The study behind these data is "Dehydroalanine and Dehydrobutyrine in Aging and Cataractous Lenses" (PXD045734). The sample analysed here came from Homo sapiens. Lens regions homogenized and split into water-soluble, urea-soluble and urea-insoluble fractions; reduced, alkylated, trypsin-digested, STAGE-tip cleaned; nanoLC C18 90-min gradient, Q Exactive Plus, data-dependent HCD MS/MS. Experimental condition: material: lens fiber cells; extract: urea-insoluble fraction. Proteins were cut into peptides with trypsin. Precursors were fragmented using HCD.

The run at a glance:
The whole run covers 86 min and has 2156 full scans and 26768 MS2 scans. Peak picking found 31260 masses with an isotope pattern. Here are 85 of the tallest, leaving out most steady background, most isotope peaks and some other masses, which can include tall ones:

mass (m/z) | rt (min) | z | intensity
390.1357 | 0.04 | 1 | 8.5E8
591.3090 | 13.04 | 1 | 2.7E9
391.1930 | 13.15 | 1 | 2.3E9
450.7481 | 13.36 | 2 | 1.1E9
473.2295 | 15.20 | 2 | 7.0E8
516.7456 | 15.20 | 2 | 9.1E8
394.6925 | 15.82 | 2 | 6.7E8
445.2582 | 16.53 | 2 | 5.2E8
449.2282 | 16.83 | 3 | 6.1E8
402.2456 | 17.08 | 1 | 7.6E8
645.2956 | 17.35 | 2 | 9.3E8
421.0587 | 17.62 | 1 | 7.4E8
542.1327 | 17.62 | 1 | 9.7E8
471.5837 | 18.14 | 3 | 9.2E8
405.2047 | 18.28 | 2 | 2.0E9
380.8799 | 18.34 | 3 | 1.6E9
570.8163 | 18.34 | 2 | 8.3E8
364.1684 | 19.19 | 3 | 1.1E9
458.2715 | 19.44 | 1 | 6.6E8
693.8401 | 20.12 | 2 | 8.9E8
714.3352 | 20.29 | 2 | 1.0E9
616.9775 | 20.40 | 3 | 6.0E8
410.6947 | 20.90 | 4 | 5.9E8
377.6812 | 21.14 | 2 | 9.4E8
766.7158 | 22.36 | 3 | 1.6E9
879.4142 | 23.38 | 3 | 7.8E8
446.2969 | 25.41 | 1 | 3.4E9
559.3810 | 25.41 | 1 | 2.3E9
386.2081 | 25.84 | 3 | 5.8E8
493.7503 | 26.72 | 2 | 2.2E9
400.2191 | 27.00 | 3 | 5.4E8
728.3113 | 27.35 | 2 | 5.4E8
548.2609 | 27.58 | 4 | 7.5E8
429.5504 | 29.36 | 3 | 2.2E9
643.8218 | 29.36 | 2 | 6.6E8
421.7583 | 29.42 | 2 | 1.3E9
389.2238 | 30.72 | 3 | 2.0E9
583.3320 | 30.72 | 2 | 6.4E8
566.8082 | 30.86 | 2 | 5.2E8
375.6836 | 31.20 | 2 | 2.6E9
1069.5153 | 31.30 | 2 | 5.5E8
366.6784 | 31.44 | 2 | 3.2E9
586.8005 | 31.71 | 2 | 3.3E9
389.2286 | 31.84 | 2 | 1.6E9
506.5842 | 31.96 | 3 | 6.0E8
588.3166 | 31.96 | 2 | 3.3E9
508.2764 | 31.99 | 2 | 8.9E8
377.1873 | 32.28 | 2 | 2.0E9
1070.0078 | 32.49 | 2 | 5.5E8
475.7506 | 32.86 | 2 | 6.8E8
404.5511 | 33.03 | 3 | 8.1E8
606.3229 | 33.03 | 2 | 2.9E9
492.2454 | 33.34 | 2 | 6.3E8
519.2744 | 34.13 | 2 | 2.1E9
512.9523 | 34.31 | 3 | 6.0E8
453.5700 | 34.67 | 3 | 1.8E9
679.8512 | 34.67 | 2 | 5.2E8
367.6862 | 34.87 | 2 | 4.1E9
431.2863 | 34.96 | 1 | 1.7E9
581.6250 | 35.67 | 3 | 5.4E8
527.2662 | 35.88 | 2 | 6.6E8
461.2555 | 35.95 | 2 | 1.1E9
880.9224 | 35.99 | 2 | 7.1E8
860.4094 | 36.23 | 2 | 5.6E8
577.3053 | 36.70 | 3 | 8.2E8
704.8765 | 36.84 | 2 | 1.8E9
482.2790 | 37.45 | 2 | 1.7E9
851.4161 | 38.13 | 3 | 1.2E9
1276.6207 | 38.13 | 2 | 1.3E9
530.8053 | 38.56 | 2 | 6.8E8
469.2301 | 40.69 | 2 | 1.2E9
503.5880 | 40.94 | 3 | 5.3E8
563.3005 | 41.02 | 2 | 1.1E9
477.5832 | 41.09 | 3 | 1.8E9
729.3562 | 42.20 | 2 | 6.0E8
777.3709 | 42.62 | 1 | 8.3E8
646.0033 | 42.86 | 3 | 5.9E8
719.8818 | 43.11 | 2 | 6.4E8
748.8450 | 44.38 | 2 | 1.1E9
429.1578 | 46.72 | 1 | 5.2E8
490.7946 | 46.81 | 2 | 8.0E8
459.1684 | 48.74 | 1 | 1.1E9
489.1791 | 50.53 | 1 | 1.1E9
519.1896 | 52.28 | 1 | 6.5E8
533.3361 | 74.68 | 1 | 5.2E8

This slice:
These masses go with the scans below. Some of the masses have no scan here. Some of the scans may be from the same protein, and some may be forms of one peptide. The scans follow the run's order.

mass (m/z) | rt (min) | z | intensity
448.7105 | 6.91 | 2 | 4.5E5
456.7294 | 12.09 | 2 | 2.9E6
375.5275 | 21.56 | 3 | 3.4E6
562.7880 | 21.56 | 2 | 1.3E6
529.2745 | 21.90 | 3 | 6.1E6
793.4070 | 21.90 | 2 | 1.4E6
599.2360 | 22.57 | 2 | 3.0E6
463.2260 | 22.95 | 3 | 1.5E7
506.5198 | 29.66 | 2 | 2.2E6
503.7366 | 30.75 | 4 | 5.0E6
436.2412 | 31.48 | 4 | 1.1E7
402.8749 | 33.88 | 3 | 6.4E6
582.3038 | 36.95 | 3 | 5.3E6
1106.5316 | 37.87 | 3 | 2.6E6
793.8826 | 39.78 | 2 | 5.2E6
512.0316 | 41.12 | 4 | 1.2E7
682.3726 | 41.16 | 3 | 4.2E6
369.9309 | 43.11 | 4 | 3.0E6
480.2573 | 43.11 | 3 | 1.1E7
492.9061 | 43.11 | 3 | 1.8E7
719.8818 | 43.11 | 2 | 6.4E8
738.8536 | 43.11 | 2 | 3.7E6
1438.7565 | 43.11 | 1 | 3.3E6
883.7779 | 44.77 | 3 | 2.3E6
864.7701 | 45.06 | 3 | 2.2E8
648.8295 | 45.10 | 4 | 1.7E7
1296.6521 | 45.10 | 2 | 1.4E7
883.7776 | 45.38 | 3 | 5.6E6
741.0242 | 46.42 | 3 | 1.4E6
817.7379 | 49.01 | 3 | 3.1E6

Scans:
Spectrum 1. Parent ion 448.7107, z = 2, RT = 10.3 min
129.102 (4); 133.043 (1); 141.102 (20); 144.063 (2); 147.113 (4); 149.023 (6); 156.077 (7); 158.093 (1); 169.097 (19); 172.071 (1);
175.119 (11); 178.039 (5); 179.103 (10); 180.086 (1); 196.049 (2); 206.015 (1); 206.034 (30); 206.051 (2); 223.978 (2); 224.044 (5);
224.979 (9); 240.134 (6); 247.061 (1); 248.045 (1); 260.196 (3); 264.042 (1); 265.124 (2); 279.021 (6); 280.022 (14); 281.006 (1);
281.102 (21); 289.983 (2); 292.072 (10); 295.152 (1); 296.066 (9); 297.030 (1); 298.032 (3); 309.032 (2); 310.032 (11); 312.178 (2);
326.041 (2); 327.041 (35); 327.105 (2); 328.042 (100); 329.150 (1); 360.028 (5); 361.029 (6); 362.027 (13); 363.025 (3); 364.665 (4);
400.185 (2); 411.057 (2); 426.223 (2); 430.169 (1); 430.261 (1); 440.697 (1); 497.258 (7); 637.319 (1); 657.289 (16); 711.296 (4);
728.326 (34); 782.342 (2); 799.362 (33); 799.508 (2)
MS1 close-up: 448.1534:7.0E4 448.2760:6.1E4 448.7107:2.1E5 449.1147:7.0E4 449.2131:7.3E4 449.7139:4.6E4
Marked peaks:
175.12: y1 +R
312.18: y2 +H
426.22: y3 +N
497.26: y4 +A
657.29: y5 +C(+57.02)
329.15: y5 2+
728.33: y6 +A
364.67: y6 2+
799.36: y7 +A
400.19: y7 2+
169.10: b2 +PA
240.13: b3 +A
158.09: y1-NH3
295.15: y2-NH3
711.30: y6-NH3
782.34: y7-NH3
141.10: a2
133.04: imm(C(cam))
Interpretation: PAAC(+57.02)ANHR
Posterior probability: 99%
Protein: Beta-crystallin A4 (CRYBA4, P53673)

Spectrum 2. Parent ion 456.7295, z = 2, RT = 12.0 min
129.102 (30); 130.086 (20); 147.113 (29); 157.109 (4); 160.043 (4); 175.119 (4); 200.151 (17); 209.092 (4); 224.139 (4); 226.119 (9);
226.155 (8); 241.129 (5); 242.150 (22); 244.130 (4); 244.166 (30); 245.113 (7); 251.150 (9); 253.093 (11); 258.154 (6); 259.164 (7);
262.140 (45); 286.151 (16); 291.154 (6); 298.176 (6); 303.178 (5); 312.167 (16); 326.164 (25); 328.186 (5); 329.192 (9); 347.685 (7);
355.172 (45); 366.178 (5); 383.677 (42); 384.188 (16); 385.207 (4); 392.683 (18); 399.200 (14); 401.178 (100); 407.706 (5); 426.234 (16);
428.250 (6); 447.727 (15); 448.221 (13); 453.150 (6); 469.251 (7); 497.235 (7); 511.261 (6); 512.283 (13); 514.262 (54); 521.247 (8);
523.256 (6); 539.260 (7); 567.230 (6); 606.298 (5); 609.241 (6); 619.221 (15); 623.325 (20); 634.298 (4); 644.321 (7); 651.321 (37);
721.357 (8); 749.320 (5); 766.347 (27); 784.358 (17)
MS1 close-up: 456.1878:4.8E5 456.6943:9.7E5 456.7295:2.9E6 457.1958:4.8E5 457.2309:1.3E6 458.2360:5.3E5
Marked peaks:
147.11: y1 +K
262.14: y2 +D
399.20: y3 +H
512.28: y4 +I
286.15: b2 +RE
401.18: b3 +D
514.26: b4 +I
651.32: b5 +H
326.16: b5 2+
766.35: b6 +D
383.68: b6 2+
129.10: y1-H2O
130.09: y1-NH3
244.13: y2-H2O
245.11: y2-NH3
497.24: b4-NH3
634.30: b5-NH3
749.32: b6-NH3
258.15: a2
623.33: a5
447.73: precursor-H2O 2+
448.22: precursor-NH3 2+
251.15: IH internal
253.09: HD internal
366.18: DIH internal
Interpretation: REDIHDK
Posterior probability: 99%
Protein: Epithelial membrane protein 2 (EMP2, P54851)

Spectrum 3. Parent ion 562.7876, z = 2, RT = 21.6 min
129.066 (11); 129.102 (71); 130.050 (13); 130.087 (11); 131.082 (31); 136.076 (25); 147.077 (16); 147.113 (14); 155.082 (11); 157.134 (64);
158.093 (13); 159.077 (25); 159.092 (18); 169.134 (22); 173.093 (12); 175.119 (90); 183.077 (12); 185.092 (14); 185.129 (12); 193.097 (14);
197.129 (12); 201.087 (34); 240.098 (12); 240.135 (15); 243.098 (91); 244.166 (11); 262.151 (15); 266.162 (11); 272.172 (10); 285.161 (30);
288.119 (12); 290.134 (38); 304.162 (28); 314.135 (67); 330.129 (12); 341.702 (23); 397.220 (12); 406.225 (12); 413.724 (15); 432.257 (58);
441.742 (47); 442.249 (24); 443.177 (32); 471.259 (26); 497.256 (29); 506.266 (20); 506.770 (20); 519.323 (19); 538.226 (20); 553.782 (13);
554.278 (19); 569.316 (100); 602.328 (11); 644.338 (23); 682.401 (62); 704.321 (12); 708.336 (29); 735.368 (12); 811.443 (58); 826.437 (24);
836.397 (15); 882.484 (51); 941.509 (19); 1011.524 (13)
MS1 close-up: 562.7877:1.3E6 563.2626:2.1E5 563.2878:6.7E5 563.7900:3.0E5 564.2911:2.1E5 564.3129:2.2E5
Marked peaks:
175.12: y1 +R
304.16: y2 +E
432.26: y3 +K
569.32: y4 +H
285.16: y4 2+
682.40: y5 +L
341.70: y5 2+
811.44: y6 +E
406.23: y6 2+
882.48: y7 +A
441.74: y7 2+
1011.52: y8 +E
506.27: y8 2+
243.10: b2 +(+42.01)-AE
314.14: b3 +A
443.18: b4 +E
158.09: y1-NH3
397.22: y6-H2O 2+
497.26: y8-H2O 2+
553.78: precursor-H2O 2+
554.28: precursor-NH3 2+
173.09: EA-CO internal
183.08: EA-H2O internal
201.09: EA internal
266.16: HK internal
330.13: EAE internal
506.77: y8 2+ isotope
Interpretation: (+42.01)-AEAELHKER
Posterior probability: 99%
Protein: Isoform 6 of PALM2-AKAP2 fusion protein (PALM2AKAP2, Q9Y2D5-8) (or a close relative)

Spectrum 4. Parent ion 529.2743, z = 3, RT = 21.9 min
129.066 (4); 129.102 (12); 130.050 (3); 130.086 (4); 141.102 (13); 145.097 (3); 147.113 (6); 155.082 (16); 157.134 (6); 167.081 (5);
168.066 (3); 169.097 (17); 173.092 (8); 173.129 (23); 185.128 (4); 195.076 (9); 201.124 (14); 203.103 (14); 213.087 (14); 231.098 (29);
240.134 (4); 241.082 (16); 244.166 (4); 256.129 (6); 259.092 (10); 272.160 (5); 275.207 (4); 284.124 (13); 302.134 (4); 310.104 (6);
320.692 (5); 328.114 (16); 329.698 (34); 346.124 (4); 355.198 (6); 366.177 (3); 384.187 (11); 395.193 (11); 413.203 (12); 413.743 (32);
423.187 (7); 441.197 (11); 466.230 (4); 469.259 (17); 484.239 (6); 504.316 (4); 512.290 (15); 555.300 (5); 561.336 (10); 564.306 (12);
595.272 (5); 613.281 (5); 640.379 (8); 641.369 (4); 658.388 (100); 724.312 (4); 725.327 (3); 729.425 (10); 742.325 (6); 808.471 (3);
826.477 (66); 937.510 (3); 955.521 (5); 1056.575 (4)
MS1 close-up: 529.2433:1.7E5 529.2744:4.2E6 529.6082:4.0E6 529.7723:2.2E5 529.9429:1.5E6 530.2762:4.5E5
Marked peaks:
147.11: y1 +K
275.21: y2 +K
504.32: y4 +TQ
561.34: y5 +G
658.39: y6 +P
329.70: y6 2+
729.43: y7 +A
826.48: y8 +P
413.74: y8 2+
955.52: y9 +E
1056.58: y10 +T
564.31: y11 2+ +A
259.09: b2 +EE
346.12: b3 +S
129.10: y1-H2O
130.09: y1-NH3
640.38: y6-H2O
320.69: y6-H2O 2+
808.47: y8-H2O
937.51: y9-H2O
469.26: y9-H2O 2+
555.30: y11-H2O 2+
241.08: b2-H2O
328.11: b3-H2O
441.20: b4-H2O
613.28: b6-H2O
742.33: b7-H2O
231.10: a2
141.10: PA-CO internal
145.10: AT-CO internal
155.08: PG internal
157.13: LA-CO internal
169.10: PA internal
173.09: AT internal
173.13: SL-CO internal
185.13: LA internal
201.12: SL internal
256.13: PGT internal
272.16: SLA internal
284.12: ATE-H2O internal
302.13: ATE internal
384.19: PGTQ internal
395.19: EPAP internal
Interpretation: EESLATEPAPGTQKK
Posterior probability: 99%
Protein: Isoform 6 of PALM2-AKAP2 fusion protein (PALM2AKAP2, Q9Y2D5-8) (or a close relative)

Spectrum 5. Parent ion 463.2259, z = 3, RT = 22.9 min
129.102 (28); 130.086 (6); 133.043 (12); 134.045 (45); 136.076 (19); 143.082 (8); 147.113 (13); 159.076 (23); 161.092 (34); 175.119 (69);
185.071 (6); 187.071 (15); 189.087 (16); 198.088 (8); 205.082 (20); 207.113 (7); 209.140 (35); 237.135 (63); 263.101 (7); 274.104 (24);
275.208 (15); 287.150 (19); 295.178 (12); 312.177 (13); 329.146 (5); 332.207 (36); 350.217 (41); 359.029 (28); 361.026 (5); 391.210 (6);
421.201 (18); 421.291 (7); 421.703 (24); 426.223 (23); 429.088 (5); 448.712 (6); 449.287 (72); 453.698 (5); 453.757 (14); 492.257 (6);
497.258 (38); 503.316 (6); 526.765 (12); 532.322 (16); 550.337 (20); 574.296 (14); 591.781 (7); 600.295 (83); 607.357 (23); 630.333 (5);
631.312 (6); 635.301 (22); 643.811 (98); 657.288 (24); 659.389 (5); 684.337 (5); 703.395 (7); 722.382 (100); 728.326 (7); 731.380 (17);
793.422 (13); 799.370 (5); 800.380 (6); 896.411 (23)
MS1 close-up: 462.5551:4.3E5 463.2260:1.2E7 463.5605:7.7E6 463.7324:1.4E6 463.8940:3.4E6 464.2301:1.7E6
Against scan 1, this peptide measures about 491.25 Da heavier. Shared peaks include that scan's y1, y2, y3, y4, y5, y5 2+, y6 and y7. Moved by the same mass: that scan's b3 to 731.38 (b7 here).
Marked peaks:
175.12: y1 +R
312.18: y2 +H
426.22: y3 +N
497.26: y4 +A
657.29: y5 +C(+57.02)
329.15: y5 2+
728.33: y6 +A
799.37: y7 +A
896.41: y8 +P
448.71: y8 2+
526.77: y9 2+ +R
600.30: y10 2+ +F
643.81: y11 2+ +S
189.09: b2 +TS
492.26: b4 +FR
731.38: b7 +PAA
591.78: y10-NH3 2+
635.30: y11-NH3 2+
161.09: a2
391.21: SFR internal
133.04: imm(C(cam))
Interpretation: TSFRPAAC(+57.02)ANHR
Posterior probability: 99%
Protein: Beta-crystallin A4 (CRYBA4, P53673)

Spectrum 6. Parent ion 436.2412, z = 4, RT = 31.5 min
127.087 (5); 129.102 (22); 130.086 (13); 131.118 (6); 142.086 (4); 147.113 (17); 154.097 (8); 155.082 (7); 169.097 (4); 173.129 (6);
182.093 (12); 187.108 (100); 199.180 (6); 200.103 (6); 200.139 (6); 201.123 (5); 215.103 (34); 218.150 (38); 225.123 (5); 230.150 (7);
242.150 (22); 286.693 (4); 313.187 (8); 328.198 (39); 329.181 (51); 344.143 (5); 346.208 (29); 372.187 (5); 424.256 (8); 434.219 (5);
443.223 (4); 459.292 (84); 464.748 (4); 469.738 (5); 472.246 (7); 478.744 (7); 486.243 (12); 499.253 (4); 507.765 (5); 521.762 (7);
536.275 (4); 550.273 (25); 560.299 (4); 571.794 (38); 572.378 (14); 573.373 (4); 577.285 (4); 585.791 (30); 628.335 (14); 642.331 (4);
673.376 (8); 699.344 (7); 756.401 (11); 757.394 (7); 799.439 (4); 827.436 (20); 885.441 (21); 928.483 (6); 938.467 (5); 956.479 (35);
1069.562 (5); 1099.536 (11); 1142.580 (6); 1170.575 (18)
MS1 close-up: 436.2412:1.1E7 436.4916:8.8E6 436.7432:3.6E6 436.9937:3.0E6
Marked peaks: no assignments
Interpretation: no peptide assigned

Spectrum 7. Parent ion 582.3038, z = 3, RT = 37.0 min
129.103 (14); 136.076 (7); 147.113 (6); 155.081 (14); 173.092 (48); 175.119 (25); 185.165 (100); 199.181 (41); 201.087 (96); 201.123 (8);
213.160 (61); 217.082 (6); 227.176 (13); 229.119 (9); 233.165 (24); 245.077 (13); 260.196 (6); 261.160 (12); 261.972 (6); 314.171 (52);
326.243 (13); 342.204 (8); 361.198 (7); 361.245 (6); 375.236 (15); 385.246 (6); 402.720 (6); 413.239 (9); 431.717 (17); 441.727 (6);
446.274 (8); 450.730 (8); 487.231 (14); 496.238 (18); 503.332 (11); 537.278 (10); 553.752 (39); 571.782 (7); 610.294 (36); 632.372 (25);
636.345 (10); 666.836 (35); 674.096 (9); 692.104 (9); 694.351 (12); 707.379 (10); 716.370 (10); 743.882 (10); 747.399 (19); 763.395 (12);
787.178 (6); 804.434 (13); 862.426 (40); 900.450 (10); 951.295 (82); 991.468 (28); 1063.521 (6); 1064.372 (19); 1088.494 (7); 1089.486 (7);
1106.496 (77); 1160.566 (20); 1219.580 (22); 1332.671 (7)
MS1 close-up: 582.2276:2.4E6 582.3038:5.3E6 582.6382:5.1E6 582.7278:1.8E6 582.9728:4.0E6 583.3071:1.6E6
Marked peaks:
175.12: y1 +R
375.24: y3 +SL
503.33: y4 +K
632.37: y5 +E
747.40: y6 +D
862.43: y7 +D
431.72: y7 2+
991.47: y8 +E
496.24: y8 2+
1106.50: y9 +D
553.75: y9 2+
1219.58: y10 +I
610.29: y10 2+
1332.67: y11 +L
666.84: y11 2+
716.37: y12 2+ +V
201.09: b2 +AE
314.17: b3 +L
413.24: b4 +V
487.23: y8-H2O 2+
1088.49: y9-H2O
173.09: a2
385.25: a4
185.17: LV-CO internal
199.18: LI-CO internal
201.12: SL internal
213.16: LV internal
217.08: DE-CO internal
227.18: LI internal
229.12: ID internal
245.08: DE internal
326.24: LVL internal
342.20: ELV internal
Interpretation: AELVLIDEDDEKSLR
Posterior probability: 99%
Protein: Isoform 6 of PALM2-AKAP2 fusion protein (PALM2AKAP2, Q9Y2D5-8) (or a close relative)

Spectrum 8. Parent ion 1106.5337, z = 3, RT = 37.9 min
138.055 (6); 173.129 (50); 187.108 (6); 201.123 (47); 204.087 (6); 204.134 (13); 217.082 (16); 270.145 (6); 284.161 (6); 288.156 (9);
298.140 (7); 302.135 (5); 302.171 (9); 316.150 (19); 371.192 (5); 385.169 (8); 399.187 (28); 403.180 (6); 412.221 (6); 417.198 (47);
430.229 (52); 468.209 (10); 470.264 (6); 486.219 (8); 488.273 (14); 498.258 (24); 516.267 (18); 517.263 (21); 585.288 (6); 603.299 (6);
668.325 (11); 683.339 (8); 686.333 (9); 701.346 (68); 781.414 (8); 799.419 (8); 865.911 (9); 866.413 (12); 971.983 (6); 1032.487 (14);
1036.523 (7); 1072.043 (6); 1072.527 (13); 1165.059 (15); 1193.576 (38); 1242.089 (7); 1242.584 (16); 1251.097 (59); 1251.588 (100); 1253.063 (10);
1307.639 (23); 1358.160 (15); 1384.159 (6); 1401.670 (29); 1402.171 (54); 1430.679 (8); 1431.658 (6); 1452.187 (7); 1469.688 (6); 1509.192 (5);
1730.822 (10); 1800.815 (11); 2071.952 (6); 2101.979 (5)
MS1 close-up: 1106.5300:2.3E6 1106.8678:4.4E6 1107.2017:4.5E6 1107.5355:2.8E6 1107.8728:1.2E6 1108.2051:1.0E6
Marked peaks:
204.13: y2 +GK
430.23: y4 +PE
517.26: y5 +S
701.35: y7 +PS
1032.49: y10 +TTE
1430.68: y14
1730.82: y17 +SGR
865.91: y17 2+
971.98: y19 2+ +LV
1036.52: y20 2+ +E
1072.04: y21 2+ +A
1165.06: y23 2+ +N(+0.98)A
1193.58: y24 2+ +G
1251.10: y25 2+ +D
1307.64: y26 2+ +I
1358.16: y27 2+ +T
1401.67: y28 2+ +S
201.12: b2 +TV
302.17: b3 +T
417.20: b4 +D
516.27: b5 +V
603.30: b6 +S
187.11: y2-NH3
316.15: y3-NH3
412.22: y4-H2O
683.34: y7-H2O
1242.09: y25-H2O 2+
1242.58: y25-NH3 2+
284.16: b3-H2O
399.19: b4-H2O
498.26: b5-H2O
585.29: b6-H2O
686.33: b7-H2O
799.42: b8-H2O
173.13: a2
488.27: a5
217.08: TD internal
270.15: VST-H2O internal
288.16: VST internal
302.14: DVS internal
403.18: TDVS internal
866.41: y17 2+ isotope
1251.59: y25 2+ isotope
1402.17: y28 2+ isotope
Interpretation: TVTDVSTIDGN(+0.98)AAELVSGRPVSDTTEPSSPEGK
Posterior probability: 75%
Lower-ranked matches: something else (prob. 25%)
Protein: Isoform 6 of PALM2-AKAP2 fusion protein (PALM2AKAP2, Q9Y2D5-8) (or a close relative), if the peptide is right

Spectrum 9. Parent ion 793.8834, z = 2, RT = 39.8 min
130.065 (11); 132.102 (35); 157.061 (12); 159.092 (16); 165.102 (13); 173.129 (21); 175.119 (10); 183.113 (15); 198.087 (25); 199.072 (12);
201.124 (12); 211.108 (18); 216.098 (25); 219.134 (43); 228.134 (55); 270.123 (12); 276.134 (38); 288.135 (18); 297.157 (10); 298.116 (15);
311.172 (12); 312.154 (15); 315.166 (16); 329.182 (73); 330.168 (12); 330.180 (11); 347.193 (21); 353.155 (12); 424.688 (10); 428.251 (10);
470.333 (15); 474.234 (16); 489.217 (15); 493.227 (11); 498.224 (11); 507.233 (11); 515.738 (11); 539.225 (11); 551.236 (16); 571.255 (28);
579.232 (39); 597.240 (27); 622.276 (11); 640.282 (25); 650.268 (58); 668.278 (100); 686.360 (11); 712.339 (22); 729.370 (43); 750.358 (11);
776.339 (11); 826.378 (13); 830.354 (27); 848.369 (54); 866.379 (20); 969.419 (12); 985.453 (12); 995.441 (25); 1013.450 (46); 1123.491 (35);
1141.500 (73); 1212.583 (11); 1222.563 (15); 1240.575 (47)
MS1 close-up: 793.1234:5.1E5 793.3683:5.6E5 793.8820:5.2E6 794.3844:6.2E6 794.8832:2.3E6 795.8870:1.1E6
Marked peaks:
132.10: y1 +I
219.13: y2 +S
347.19: y3 +Q
729.37: y13 2+
597.24: b5
668.28: b6 +A
866.38: b8 +PT
1013.45: b9 +F
507.23: b9 2+
1141.50: b10 +Q
571.26: b10 2+
1240.58: b11 +V
201.12: y2-H2O
329.18: y3-H2O
330.17: y3-NH3
428.25: y4-H2O
298.12: b2-H2O
579.23: b5-H2O
650.27: b6-H2O
848.37: b8-H2O
424.69: b8-H2O 2+
995.44: b9-H2O
498.22: b9-H2O 2+
1123.49: b10-H2O
1222.56: b11-H2O
288.14: a2
640.28: a6
985.45: a9
1212.58: a11
198.09: QS-H2O internal
216.10: QS internal
228.13: QV internal
276.13: FQ internal
297.16: VQS-H2O internal
315.17: VQS internal
353.16: GSHA internal
474.23: PTFQ internal
159.09: imm(W)
Interpretation: EWGSHAPTFQVQSI
Posterior probability: 99%
Protein: Beta-crystallin A4 (CRYBA4, P53673)

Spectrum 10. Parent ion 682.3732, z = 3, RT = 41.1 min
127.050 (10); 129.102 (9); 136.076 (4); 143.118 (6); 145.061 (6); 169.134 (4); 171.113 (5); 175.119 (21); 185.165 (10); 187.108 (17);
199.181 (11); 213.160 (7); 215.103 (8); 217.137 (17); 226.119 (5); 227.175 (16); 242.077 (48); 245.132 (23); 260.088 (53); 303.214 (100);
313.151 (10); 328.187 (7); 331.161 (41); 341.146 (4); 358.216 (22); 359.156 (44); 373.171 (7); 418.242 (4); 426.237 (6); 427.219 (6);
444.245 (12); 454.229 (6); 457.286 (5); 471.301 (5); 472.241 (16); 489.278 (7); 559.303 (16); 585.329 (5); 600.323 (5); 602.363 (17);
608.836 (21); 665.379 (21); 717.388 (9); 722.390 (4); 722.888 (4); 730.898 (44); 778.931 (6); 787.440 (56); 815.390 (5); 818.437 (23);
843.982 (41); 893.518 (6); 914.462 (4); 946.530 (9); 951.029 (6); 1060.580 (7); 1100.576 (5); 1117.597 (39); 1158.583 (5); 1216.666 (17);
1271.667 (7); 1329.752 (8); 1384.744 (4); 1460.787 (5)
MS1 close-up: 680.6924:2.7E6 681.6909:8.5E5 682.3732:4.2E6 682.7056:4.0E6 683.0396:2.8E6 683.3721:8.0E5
Marked peaks:
175.12: y1 +R
303.21: y2 +K
418.24: y3 +D
489.28: y4 +A
602.36: y5 +L
717.39: y6 +D
818.44: y7 +T
946.53: y8 +K
1060.58: y9 +N
1117.60: y10 +G
559.30: y10 2+
1216.67: y11 +V
608.84: y11 2+
1329.75: y12 +L
665.38: y12 2+
1460.79: y13 +M
730.90: y13 2+
787.44: y14 2+ +I
843.98: y15 2+ +I
893.52: y16 2+ +V
951.03: y17 2+ +D
145.06: b2 +GS
260.09: b3 +D
359.16: b4 +V
472.24: b5 +I
585.33: b6 +I
1100.58: y10-NH3
600.32: y11-NH3 2+
127.05: b2-H2O
242.08: b3-H2O
341.15: b4-H2O
454.23: b5-H2O
331.16: a4
444.25: a5
185.17: VI-CO internal
187.11: DV-CO internal
199.18: II-CO internal
213.16: VI internal
215.10: DV internal
217.14: IM-CO internal
227.18: II internal
245.13: IM internal
328.19: DVI internal
358.22: IIM internal
457.29: VIIM internal
471.30: IIML internal
Interpretation: GSDVIIMLVGNKTDLADKR
Posterior probability: 99%
Protein: Ras-related protein Rab-6A (RAB6A, P20340) (or a close relative)

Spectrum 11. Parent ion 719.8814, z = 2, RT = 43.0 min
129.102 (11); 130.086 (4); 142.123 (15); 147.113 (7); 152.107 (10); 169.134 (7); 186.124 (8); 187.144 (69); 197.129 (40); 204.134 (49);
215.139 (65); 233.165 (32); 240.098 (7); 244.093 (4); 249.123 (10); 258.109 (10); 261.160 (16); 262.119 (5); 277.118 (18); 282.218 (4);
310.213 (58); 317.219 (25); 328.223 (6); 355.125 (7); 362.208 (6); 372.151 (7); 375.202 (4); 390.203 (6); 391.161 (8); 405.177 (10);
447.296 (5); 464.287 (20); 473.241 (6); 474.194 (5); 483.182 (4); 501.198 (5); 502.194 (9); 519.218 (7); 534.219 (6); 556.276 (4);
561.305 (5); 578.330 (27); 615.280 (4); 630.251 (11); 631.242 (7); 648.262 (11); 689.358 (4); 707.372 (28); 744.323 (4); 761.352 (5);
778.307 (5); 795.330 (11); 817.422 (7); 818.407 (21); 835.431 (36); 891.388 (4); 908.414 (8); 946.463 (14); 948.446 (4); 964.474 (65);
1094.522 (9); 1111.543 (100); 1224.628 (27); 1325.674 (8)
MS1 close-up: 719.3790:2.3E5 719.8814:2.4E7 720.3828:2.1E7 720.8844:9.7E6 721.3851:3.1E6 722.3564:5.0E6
Marked peaks:
147.11: y1 +K
204.13: y2 +G
317.22: y3 +L
464.29: y4 +F
578.33: y5 +N
707.37: y6 +E
835.43: y7 +Q
964.47: y8 +E
1111.54: y9 +F
556.28: y9 2+
1224.63: y10 +I
1325.67: y11 +T
215.14: b2 +LT
328.22: b3 +I
129.10: y1-H2O
130.09: y1-NH3
186.12: y2-H2O
561.31: y5-NH3
689.36: y6-H2O
817.42: y7-H2O
818.41: y7-NH3
946.46: y8-H2O
1094.52: y9-NH3
197.13: b2-H2O
310.21: b3-H2O
187.14: a2
233.17: IF-CO internal
240.10: EQ-H2O internal
244.09: EN internal
249.12: FE-CO internal
258.11: EQ internal
261.16: IF internal
262.12: NF internal
277.12: FE internal
362.21: TIF internal
372.15: QEN internal
375.20: NFL internal
390.20: IFE internal
391.16: ENF internal
405.18: FEQ internal
519.22: QENF internal
534.22: FEQE internal
Interpretation: LTIFEQENFLGK
Posterior probability: 99%
Protein: Beta-crystallin A4 (CRYBA4, P53673)

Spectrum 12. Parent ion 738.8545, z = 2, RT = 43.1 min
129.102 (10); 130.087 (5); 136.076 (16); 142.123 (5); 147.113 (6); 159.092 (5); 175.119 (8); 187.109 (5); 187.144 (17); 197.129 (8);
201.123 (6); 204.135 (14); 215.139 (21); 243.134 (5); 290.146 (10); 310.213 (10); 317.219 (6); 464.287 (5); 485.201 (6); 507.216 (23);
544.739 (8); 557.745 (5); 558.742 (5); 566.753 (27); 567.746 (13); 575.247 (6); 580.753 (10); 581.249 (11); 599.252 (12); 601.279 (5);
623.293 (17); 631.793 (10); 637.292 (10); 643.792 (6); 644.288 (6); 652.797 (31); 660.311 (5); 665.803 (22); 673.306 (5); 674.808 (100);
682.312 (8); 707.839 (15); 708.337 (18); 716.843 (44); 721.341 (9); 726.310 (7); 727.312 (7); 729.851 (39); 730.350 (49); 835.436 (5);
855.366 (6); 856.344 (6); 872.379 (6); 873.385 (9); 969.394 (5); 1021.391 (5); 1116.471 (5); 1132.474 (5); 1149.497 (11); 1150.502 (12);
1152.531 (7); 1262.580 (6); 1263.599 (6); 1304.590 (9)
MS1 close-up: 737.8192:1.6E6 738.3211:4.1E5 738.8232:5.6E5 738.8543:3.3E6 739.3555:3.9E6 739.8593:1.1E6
Relative to scan 11, the neutral mass is about 37.95 Da heavier. The peaks in common include scan 11's b2, y1, y2, y3 and y4. Shifted by that mass, divided by the ion's charge: scan 11's y7 to 873.39, y9 to 1149.50, y9 2+ to 575.25, y10 to 1262.58.
Marked peaks:
147.11: y1 +K
204.14: y2 +G
317.22: y3 +L
464.29: y4 +F
873.39: y7 +QE(+37.95)N
1149.50: y9 +FE
575.25: y9 2+
1262.58: y10 +I
631.79: y10 2+
682.31: y11 2+ +T
215.14: b2 +LT
129.10: y1-H2O
130.09: y1-NH3
187.11: y2-NH3
727.31: y6-H2O
855.37: y7-H2O
856.34: y7-NH3
1132.47: y9-NH3
673.31: y11-H2O 2+
197.13: b2-H2O
310.21: b3-H2O
187.14: a2
729.85: precursor-H2O 2+
730.35: precursor-NH3 2+
1150.50: y9 isotope
Interpretation: LTIFEQENFLGK, carrying a calcium ion in place of two protons (+37.947 Da) at an undetermined site
Posterior probability: 90%
Protein: Beta-crystallin A4 (CRYBA4, P53673)

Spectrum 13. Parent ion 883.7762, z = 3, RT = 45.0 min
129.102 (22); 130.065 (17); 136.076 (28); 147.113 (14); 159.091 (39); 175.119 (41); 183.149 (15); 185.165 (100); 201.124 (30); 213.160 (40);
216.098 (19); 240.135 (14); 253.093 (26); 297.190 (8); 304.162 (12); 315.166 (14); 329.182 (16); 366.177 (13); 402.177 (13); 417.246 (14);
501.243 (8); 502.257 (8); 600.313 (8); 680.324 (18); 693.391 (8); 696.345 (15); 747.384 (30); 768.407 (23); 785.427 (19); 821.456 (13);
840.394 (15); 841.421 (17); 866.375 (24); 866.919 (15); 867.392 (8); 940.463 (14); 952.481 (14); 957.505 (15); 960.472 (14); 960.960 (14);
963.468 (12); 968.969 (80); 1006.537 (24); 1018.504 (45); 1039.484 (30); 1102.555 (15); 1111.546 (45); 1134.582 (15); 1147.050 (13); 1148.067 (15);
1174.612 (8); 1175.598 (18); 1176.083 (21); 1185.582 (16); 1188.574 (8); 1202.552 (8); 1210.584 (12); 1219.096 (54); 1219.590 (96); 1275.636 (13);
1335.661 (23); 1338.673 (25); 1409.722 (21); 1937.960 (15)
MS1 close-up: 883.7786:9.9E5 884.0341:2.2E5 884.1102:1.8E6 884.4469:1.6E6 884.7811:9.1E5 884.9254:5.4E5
Marked peaks:
175.12: y1 +R
304.16: y2 +E
417.25: y3 +L
693.39: y5 +YI
821.46: y6 +Q
1006.54: y8 +GQ
1134.58: y9 +Q
1338.67: y11 +GF
1409.72: y12 +A
866.92: y14 2+ +EH(+57.02)
940.46: y15 2+ +F
968.97: y16 2+ +G
1018.50: y17 2+ +V
1111.55: y18 2+ +W
1147.05: y19 2+ +A
1219.10: y21 2+ +SG
1275.64: y22 2+ +L
213.16: b2 +VL
696.35: y12-H2O 2+
960.47: y16-NH3 2+
1102.56: y18-H2O 2+
1210.58: y21-NH3 2+
185.17: a2
201.12: LS internal
216.10: SGA internal
329.18: LSGA internal
402.18: SGAW internal
136.08: imm(Y)
159.09: imm(W)
1219.59: y21 2+ isotope
Interpretation: VLSGAWVGFEH(+57.02)AGFQGQQYILER
Posterior probability: 50%
Lower-ranked matches: VLSGAWVGFE(+57.02)HAGFQGQQYILER (prob. 25%); something else (prob. 25%)
Protein: Beta-crystallin A4 (CRYBA4, P53673), if the peptide is right

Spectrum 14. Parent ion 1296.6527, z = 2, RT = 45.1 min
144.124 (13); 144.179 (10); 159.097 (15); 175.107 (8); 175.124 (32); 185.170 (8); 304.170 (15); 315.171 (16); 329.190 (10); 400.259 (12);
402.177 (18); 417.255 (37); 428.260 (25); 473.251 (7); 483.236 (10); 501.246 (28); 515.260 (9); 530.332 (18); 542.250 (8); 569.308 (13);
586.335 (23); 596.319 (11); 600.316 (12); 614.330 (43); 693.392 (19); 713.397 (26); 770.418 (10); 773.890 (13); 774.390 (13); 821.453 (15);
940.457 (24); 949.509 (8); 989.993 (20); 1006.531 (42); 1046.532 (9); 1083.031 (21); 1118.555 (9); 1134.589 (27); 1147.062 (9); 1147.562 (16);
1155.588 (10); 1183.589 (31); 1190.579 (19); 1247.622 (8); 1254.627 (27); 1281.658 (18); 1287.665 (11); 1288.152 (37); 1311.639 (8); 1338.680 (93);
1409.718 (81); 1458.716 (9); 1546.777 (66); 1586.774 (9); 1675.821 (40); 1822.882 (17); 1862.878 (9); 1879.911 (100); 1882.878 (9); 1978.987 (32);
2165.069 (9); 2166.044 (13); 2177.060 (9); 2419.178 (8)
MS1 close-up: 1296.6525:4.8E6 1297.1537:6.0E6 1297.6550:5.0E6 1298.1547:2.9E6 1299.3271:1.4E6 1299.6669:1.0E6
Marked peaks:
530.33: y4
693.39: y5 +Y
821.45: y6 +Q
949.51: y7 +Q
1006.53: y8 +G
1134.59: y9 +Q
1281.66: y10 +F
1338.68: y11 +G
1409.72: y12 +A
1546.78: y13 +H
773.89: y13 2+
1675.82: y14 +E
1822.88: y15 +F
1879.91: y16 +G
940.46: y16 2+
1978.99: y17 +V
989.99: y17 2+
2165.07: y18 +W
1083.03: y18 2+
1118.56: y19 2+ +A
1147.06: y20 2+ +G
1190.58: y21 2+ +S
614.33: b6
713.40: b7 +V
770.42: b8 +G
1046.53: b10 +FE
1183.59: b11 +H
1254.63: b12 +A
1311.64: b13 +G
1458.72: b14 +F
1586.77: b15 +Q
1862.88: y16-NH3
596.32: b6-H2O
1882.88: b18-NH3
586.34: a6
1155.59: a11
402.18: SGAW internal
774.39: y13 2+ isotope
1147.56: y20 2+ isotope
Interpretation: VLSGAWVGFEHAGFQGQQYILER
Posterior probability: 99%
Protein: Beta-crystallin A4 (CRYBA4, P53673)

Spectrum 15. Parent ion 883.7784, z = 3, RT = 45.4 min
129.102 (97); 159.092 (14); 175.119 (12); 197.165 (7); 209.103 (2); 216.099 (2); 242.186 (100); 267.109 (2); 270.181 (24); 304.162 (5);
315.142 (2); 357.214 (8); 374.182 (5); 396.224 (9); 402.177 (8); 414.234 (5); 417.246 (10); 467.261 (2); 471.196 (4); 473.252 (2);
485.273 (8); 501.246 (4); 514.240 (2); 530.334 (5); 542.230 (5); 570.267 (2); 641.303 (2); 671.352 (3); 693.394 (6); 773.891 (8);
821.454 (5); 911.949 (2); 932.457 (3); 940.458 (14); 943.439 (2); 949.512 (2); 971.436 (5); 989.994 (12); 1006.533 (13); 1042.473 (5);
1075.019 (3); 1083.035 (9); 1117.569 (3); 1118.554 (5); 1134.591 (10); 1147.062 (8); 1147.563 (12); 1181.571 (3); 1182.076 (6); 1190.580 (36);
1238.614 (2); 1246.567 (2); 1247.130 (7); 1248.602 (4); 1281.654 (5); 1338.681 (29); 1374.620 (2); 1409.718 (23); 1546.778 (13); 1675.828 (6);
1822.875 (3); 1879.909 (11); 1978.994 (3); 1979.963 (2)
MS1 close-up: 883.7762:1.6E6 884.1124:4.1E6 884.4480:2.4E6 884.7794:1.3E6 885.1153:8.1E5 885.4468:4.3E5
Compared with scan 14, this peptide measures about 57.02 Da heavier. The peaks in common include scan 14's y16, y16 2+, y17, y17 2+, y18 2+, y19 2+, y20 2+ and y21 2+. Moved by the same mass: that scan's b6 to 671.35.
Marked peaks:
175.12: y1 +R
304.16: y2 +E
417.25: y3 +L
530.33: y4 +I
693.39: y5 +Y
821.45: y6 +Q
949.51: y7 +Q
1006.53: y8 +G
1134.59: y9 +Q
1281.65: y10 +F
1338.68: y11 +G
1409.72: y12 +A
1546.78: y13 +H
773.89: y13 2+
1675.83: y14 +E
1822.88: y15 +F
911.95: y15 2+
1879.91: y16 +G
940.46: y16 2+
1978.99: y17 +V
989.99: y17 2+
1083.04: y18 2+ +W
1118.55: y19 2+ +A
1147.06: y20 2+ +G
1190.58: y21 2+ +S
1247.13: y22 2+ +L
270.18: b2 +(+57.02)-VL
357.21: b3 +S
414.23: b4 +G
485.27: b5 +A
671.35: b6 +W
1117.57: y9-NH3
1181.57: y21-H2O 2+
1182.08: y21-NH3 2+
1238.61: y22-NH3 2+
396.22: b4-H2O
467.26: b5-H2O
129.10: a1
242.19: a2
209.10: HA internal
216.10: SGA internal
267.11: EH internal
402.18: SGAW internal
471.20: GFEH internal
159.09: imm(W)
1147.56: y20 2+ isotope
Interpretation: (+57.02)-VLSGAWVGFEHAGFQGQQYILER
Posterior probability: 75%
Lower-ranked matches: something else (prob. 25%)
Protein: Beta-crystallin A4 (CRYBA4, P53673), if the peptide is right

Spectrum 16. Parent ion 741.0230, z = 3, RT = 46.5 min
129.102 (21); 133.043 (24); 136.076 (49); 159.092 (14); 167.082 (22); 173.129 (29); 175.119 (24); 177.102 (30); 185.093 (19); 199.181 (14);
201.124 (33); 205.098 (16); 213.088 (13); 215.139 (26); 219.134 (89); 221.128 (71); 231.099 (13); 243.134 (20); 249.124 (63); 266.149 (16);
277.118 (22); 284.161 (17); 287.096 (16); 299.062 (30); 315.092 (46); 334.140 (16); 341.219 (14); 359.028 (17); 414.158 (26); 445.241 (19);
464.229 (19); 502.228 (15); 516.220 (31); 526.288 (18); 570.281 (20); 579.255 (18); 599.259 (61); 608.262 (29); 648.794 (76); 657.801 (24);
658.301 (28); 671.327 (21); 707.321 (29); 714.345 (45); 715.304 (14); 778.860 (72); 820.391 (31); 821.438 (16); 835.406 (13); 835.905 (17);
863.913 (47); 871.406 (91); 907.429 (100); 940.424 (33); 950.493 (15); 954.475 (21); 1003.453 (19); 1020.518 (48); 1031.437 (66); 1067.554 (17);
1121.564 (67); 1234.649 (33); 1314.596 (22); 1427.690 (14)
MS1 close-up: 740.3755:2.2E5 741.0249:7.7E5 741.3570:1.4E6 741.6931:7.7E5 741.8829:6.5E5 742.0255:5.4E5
Marked peaks:
219.13: y2 +TV
570.28: b4
671.33: b5 +T
871.41: b7 +AE
1031.44: b8 +C(+57.02)
516.22: b8 2+
608.26: b10 2+ +PS
1314.60: b11 +V
657.80: b11 2+
1427.69: b12 +L
714.35: b12 2+
778.86: b13 2+ +E
835.41: b14 2+ +L
863.91: b15 2+ +G
201.12: y2-H2O
599.26: b10-H2O 2+
648.79: b11-H2O 2+
266.15: PSV-H2O internal
284.16: PSV internal
334.14: GFE internal
526.29: PSVLE internal
133.04: imm(C(cam))
658.30: b11 2+ isotope
835.91: b14 2+ isotope
Interpretation: RHEFTAEC(+57.02)PSVLELGFETV
Posterior probability: 99%
Protein: Beta-crystallin A4 (CRYBA4, P53673)

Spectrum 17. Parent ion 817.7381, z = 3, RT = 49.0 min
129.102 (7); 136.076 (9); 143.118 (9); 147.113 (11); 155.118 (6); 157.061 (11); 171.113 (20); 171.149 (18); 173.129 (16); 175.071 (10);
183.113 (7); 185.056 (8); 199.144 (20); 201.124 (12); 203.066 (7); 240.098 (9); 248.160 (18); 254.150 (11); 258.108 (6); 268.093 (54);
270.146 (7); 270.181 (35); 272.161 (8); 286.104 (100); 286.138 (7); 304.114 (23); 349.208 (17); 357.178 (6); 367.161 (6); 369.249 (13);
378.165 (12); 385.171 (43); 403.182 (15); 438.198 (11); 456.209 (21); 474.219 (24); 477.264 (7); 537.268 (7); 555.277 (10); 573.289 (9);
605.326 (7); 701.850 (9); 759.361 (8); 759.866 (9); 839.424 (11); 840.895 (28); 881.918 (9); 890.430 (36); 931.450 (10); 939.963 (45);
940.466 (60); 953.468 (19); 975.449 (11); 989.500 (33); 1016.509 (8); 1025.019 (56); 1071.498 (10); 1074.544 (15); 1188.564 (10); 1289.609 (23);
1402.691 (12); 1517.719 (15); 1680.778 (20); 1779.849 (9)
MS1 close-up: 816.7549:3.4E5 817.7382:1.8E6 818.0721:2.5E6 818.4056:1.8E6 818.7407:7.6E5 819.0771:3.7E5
Marked peaks: no assignments
Interpretation: none found

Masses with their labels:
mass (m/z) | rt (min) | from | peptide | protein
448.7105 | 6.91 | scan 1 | PAAC(+57.02)ANHR | CRYBA4
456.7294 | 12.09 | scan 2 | REDIHDK | EMP2
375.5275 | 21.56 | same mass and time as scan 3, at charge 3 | (+42.01)-AEAELHKER | PALM2AKAP2 (or a close relative)
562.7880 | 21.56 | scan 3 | (+42.01)-AEAELHKER | PALM2AKAP2 (or a close relative)
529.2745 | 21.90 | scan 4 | EESLATEPAPGTQKK | PALM2AKAP2 (or a close relative)
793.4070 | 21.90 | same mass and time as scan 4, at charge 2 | EESLATEPAPGTQKK | PALM2AKAP2 (or a close relative)
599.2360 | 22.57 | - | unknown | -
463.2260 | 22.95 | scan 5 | TSFRPAAC(+57.02)ANHR | CRYBA4
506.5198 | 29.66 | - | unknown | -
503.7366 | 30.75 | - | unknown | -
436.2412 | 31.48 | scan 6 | unknown | -
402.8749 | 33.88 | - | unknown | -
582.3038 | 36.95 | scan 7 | AELVLIDEDDEKSLR | PALM2AKAP2 (or a close relative)
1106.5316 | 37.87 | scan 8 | TVTDVSTIDGN(+0.98)AAELVSGRPVSDTTEPSSPEGK (uncertain) | PALM2AKAP2 (or a close relative), if the peptide is right
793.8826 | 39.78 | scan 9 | EWGSHAPTFQVQSI | CRYBA4
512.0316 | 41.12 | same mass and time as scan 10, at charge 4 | GSDVIIMLVGNKTDLADKR | RAB6A (or a close relative)
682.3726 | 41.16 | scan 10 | GSDVIIMLVGNKTDLADKR | RAB6A (or a close relative)
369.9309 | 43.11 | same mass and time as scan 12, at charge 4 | LTIFEQENFLGK, carrying a calcium ion in place of two protons (+37.947 Da) at an undetermined site | CRYBA4
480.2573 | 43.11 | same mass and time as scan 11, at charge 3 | LTIFEQENFLGK | CRYBA4
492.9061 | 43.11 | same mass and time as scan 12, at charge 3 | LTIFEQENFLGK and a calcium ion in place of two protons (+37.947 Da), position not fixed by the fragments | CRYBA4
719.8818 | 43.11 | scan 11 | LTIFEQENFLGK | CRYBA4
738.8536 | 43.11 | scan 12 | LTIFEQENFLGK with a calcium ion in place of two protons (+37.947 Da) (unlocalised) | CRYBA4
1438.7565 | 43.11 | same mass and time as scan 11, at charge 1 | LTIFEQENFLGK | CRYBA4
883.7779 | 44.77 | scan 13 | VLSGAWVGFEH(+57.02)AGFQGQQYILER (only a guess) | CRYBA4, if the peptide is right
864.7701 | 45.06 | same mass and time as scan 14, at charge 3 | VLSGAWVGFEHAGFQGQQYILER | CRYBA4
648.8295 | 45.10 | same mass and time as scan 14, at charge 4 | VLSGAWVGFEHAGFQGQQYILER | CRYBA4
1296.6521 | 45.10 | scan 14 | VLSGAWVGFEHAGFQGQQYILER | CRYBA4
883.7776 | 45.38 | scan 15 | (+57.02)-VLSGAWVGFEHAGFQGQQYILER (uncertain) | CRYBA4, if the peptide is right
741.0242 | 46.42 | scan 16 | RHEFTAEC(+57.02)PSVLELGFETV | CRYBA4
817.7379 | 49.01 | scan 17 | unknown | -

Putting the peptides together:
- Scans 1, 5, 9, 11, 12, 14 and 16: 6 peptides of Beta-crystallin A4 (CRYBA4, P53673). These scans cover residues 26-44, 49-71, 92-103, 107-118 and 178-191 of its 196 residues. Scans 13 and 15 may belong here too.
- Scans 3, 4 and 7: 3 peptides of Isoform 6 of PALM2-AKAP2 fusion protein (PALM2AKAP2, Q9Y2D5-8). These scans cover residues 2-10, 338-352 and 388-402 of its 411 residues. Each could also come from a close relative. Scan 8 may belong here too.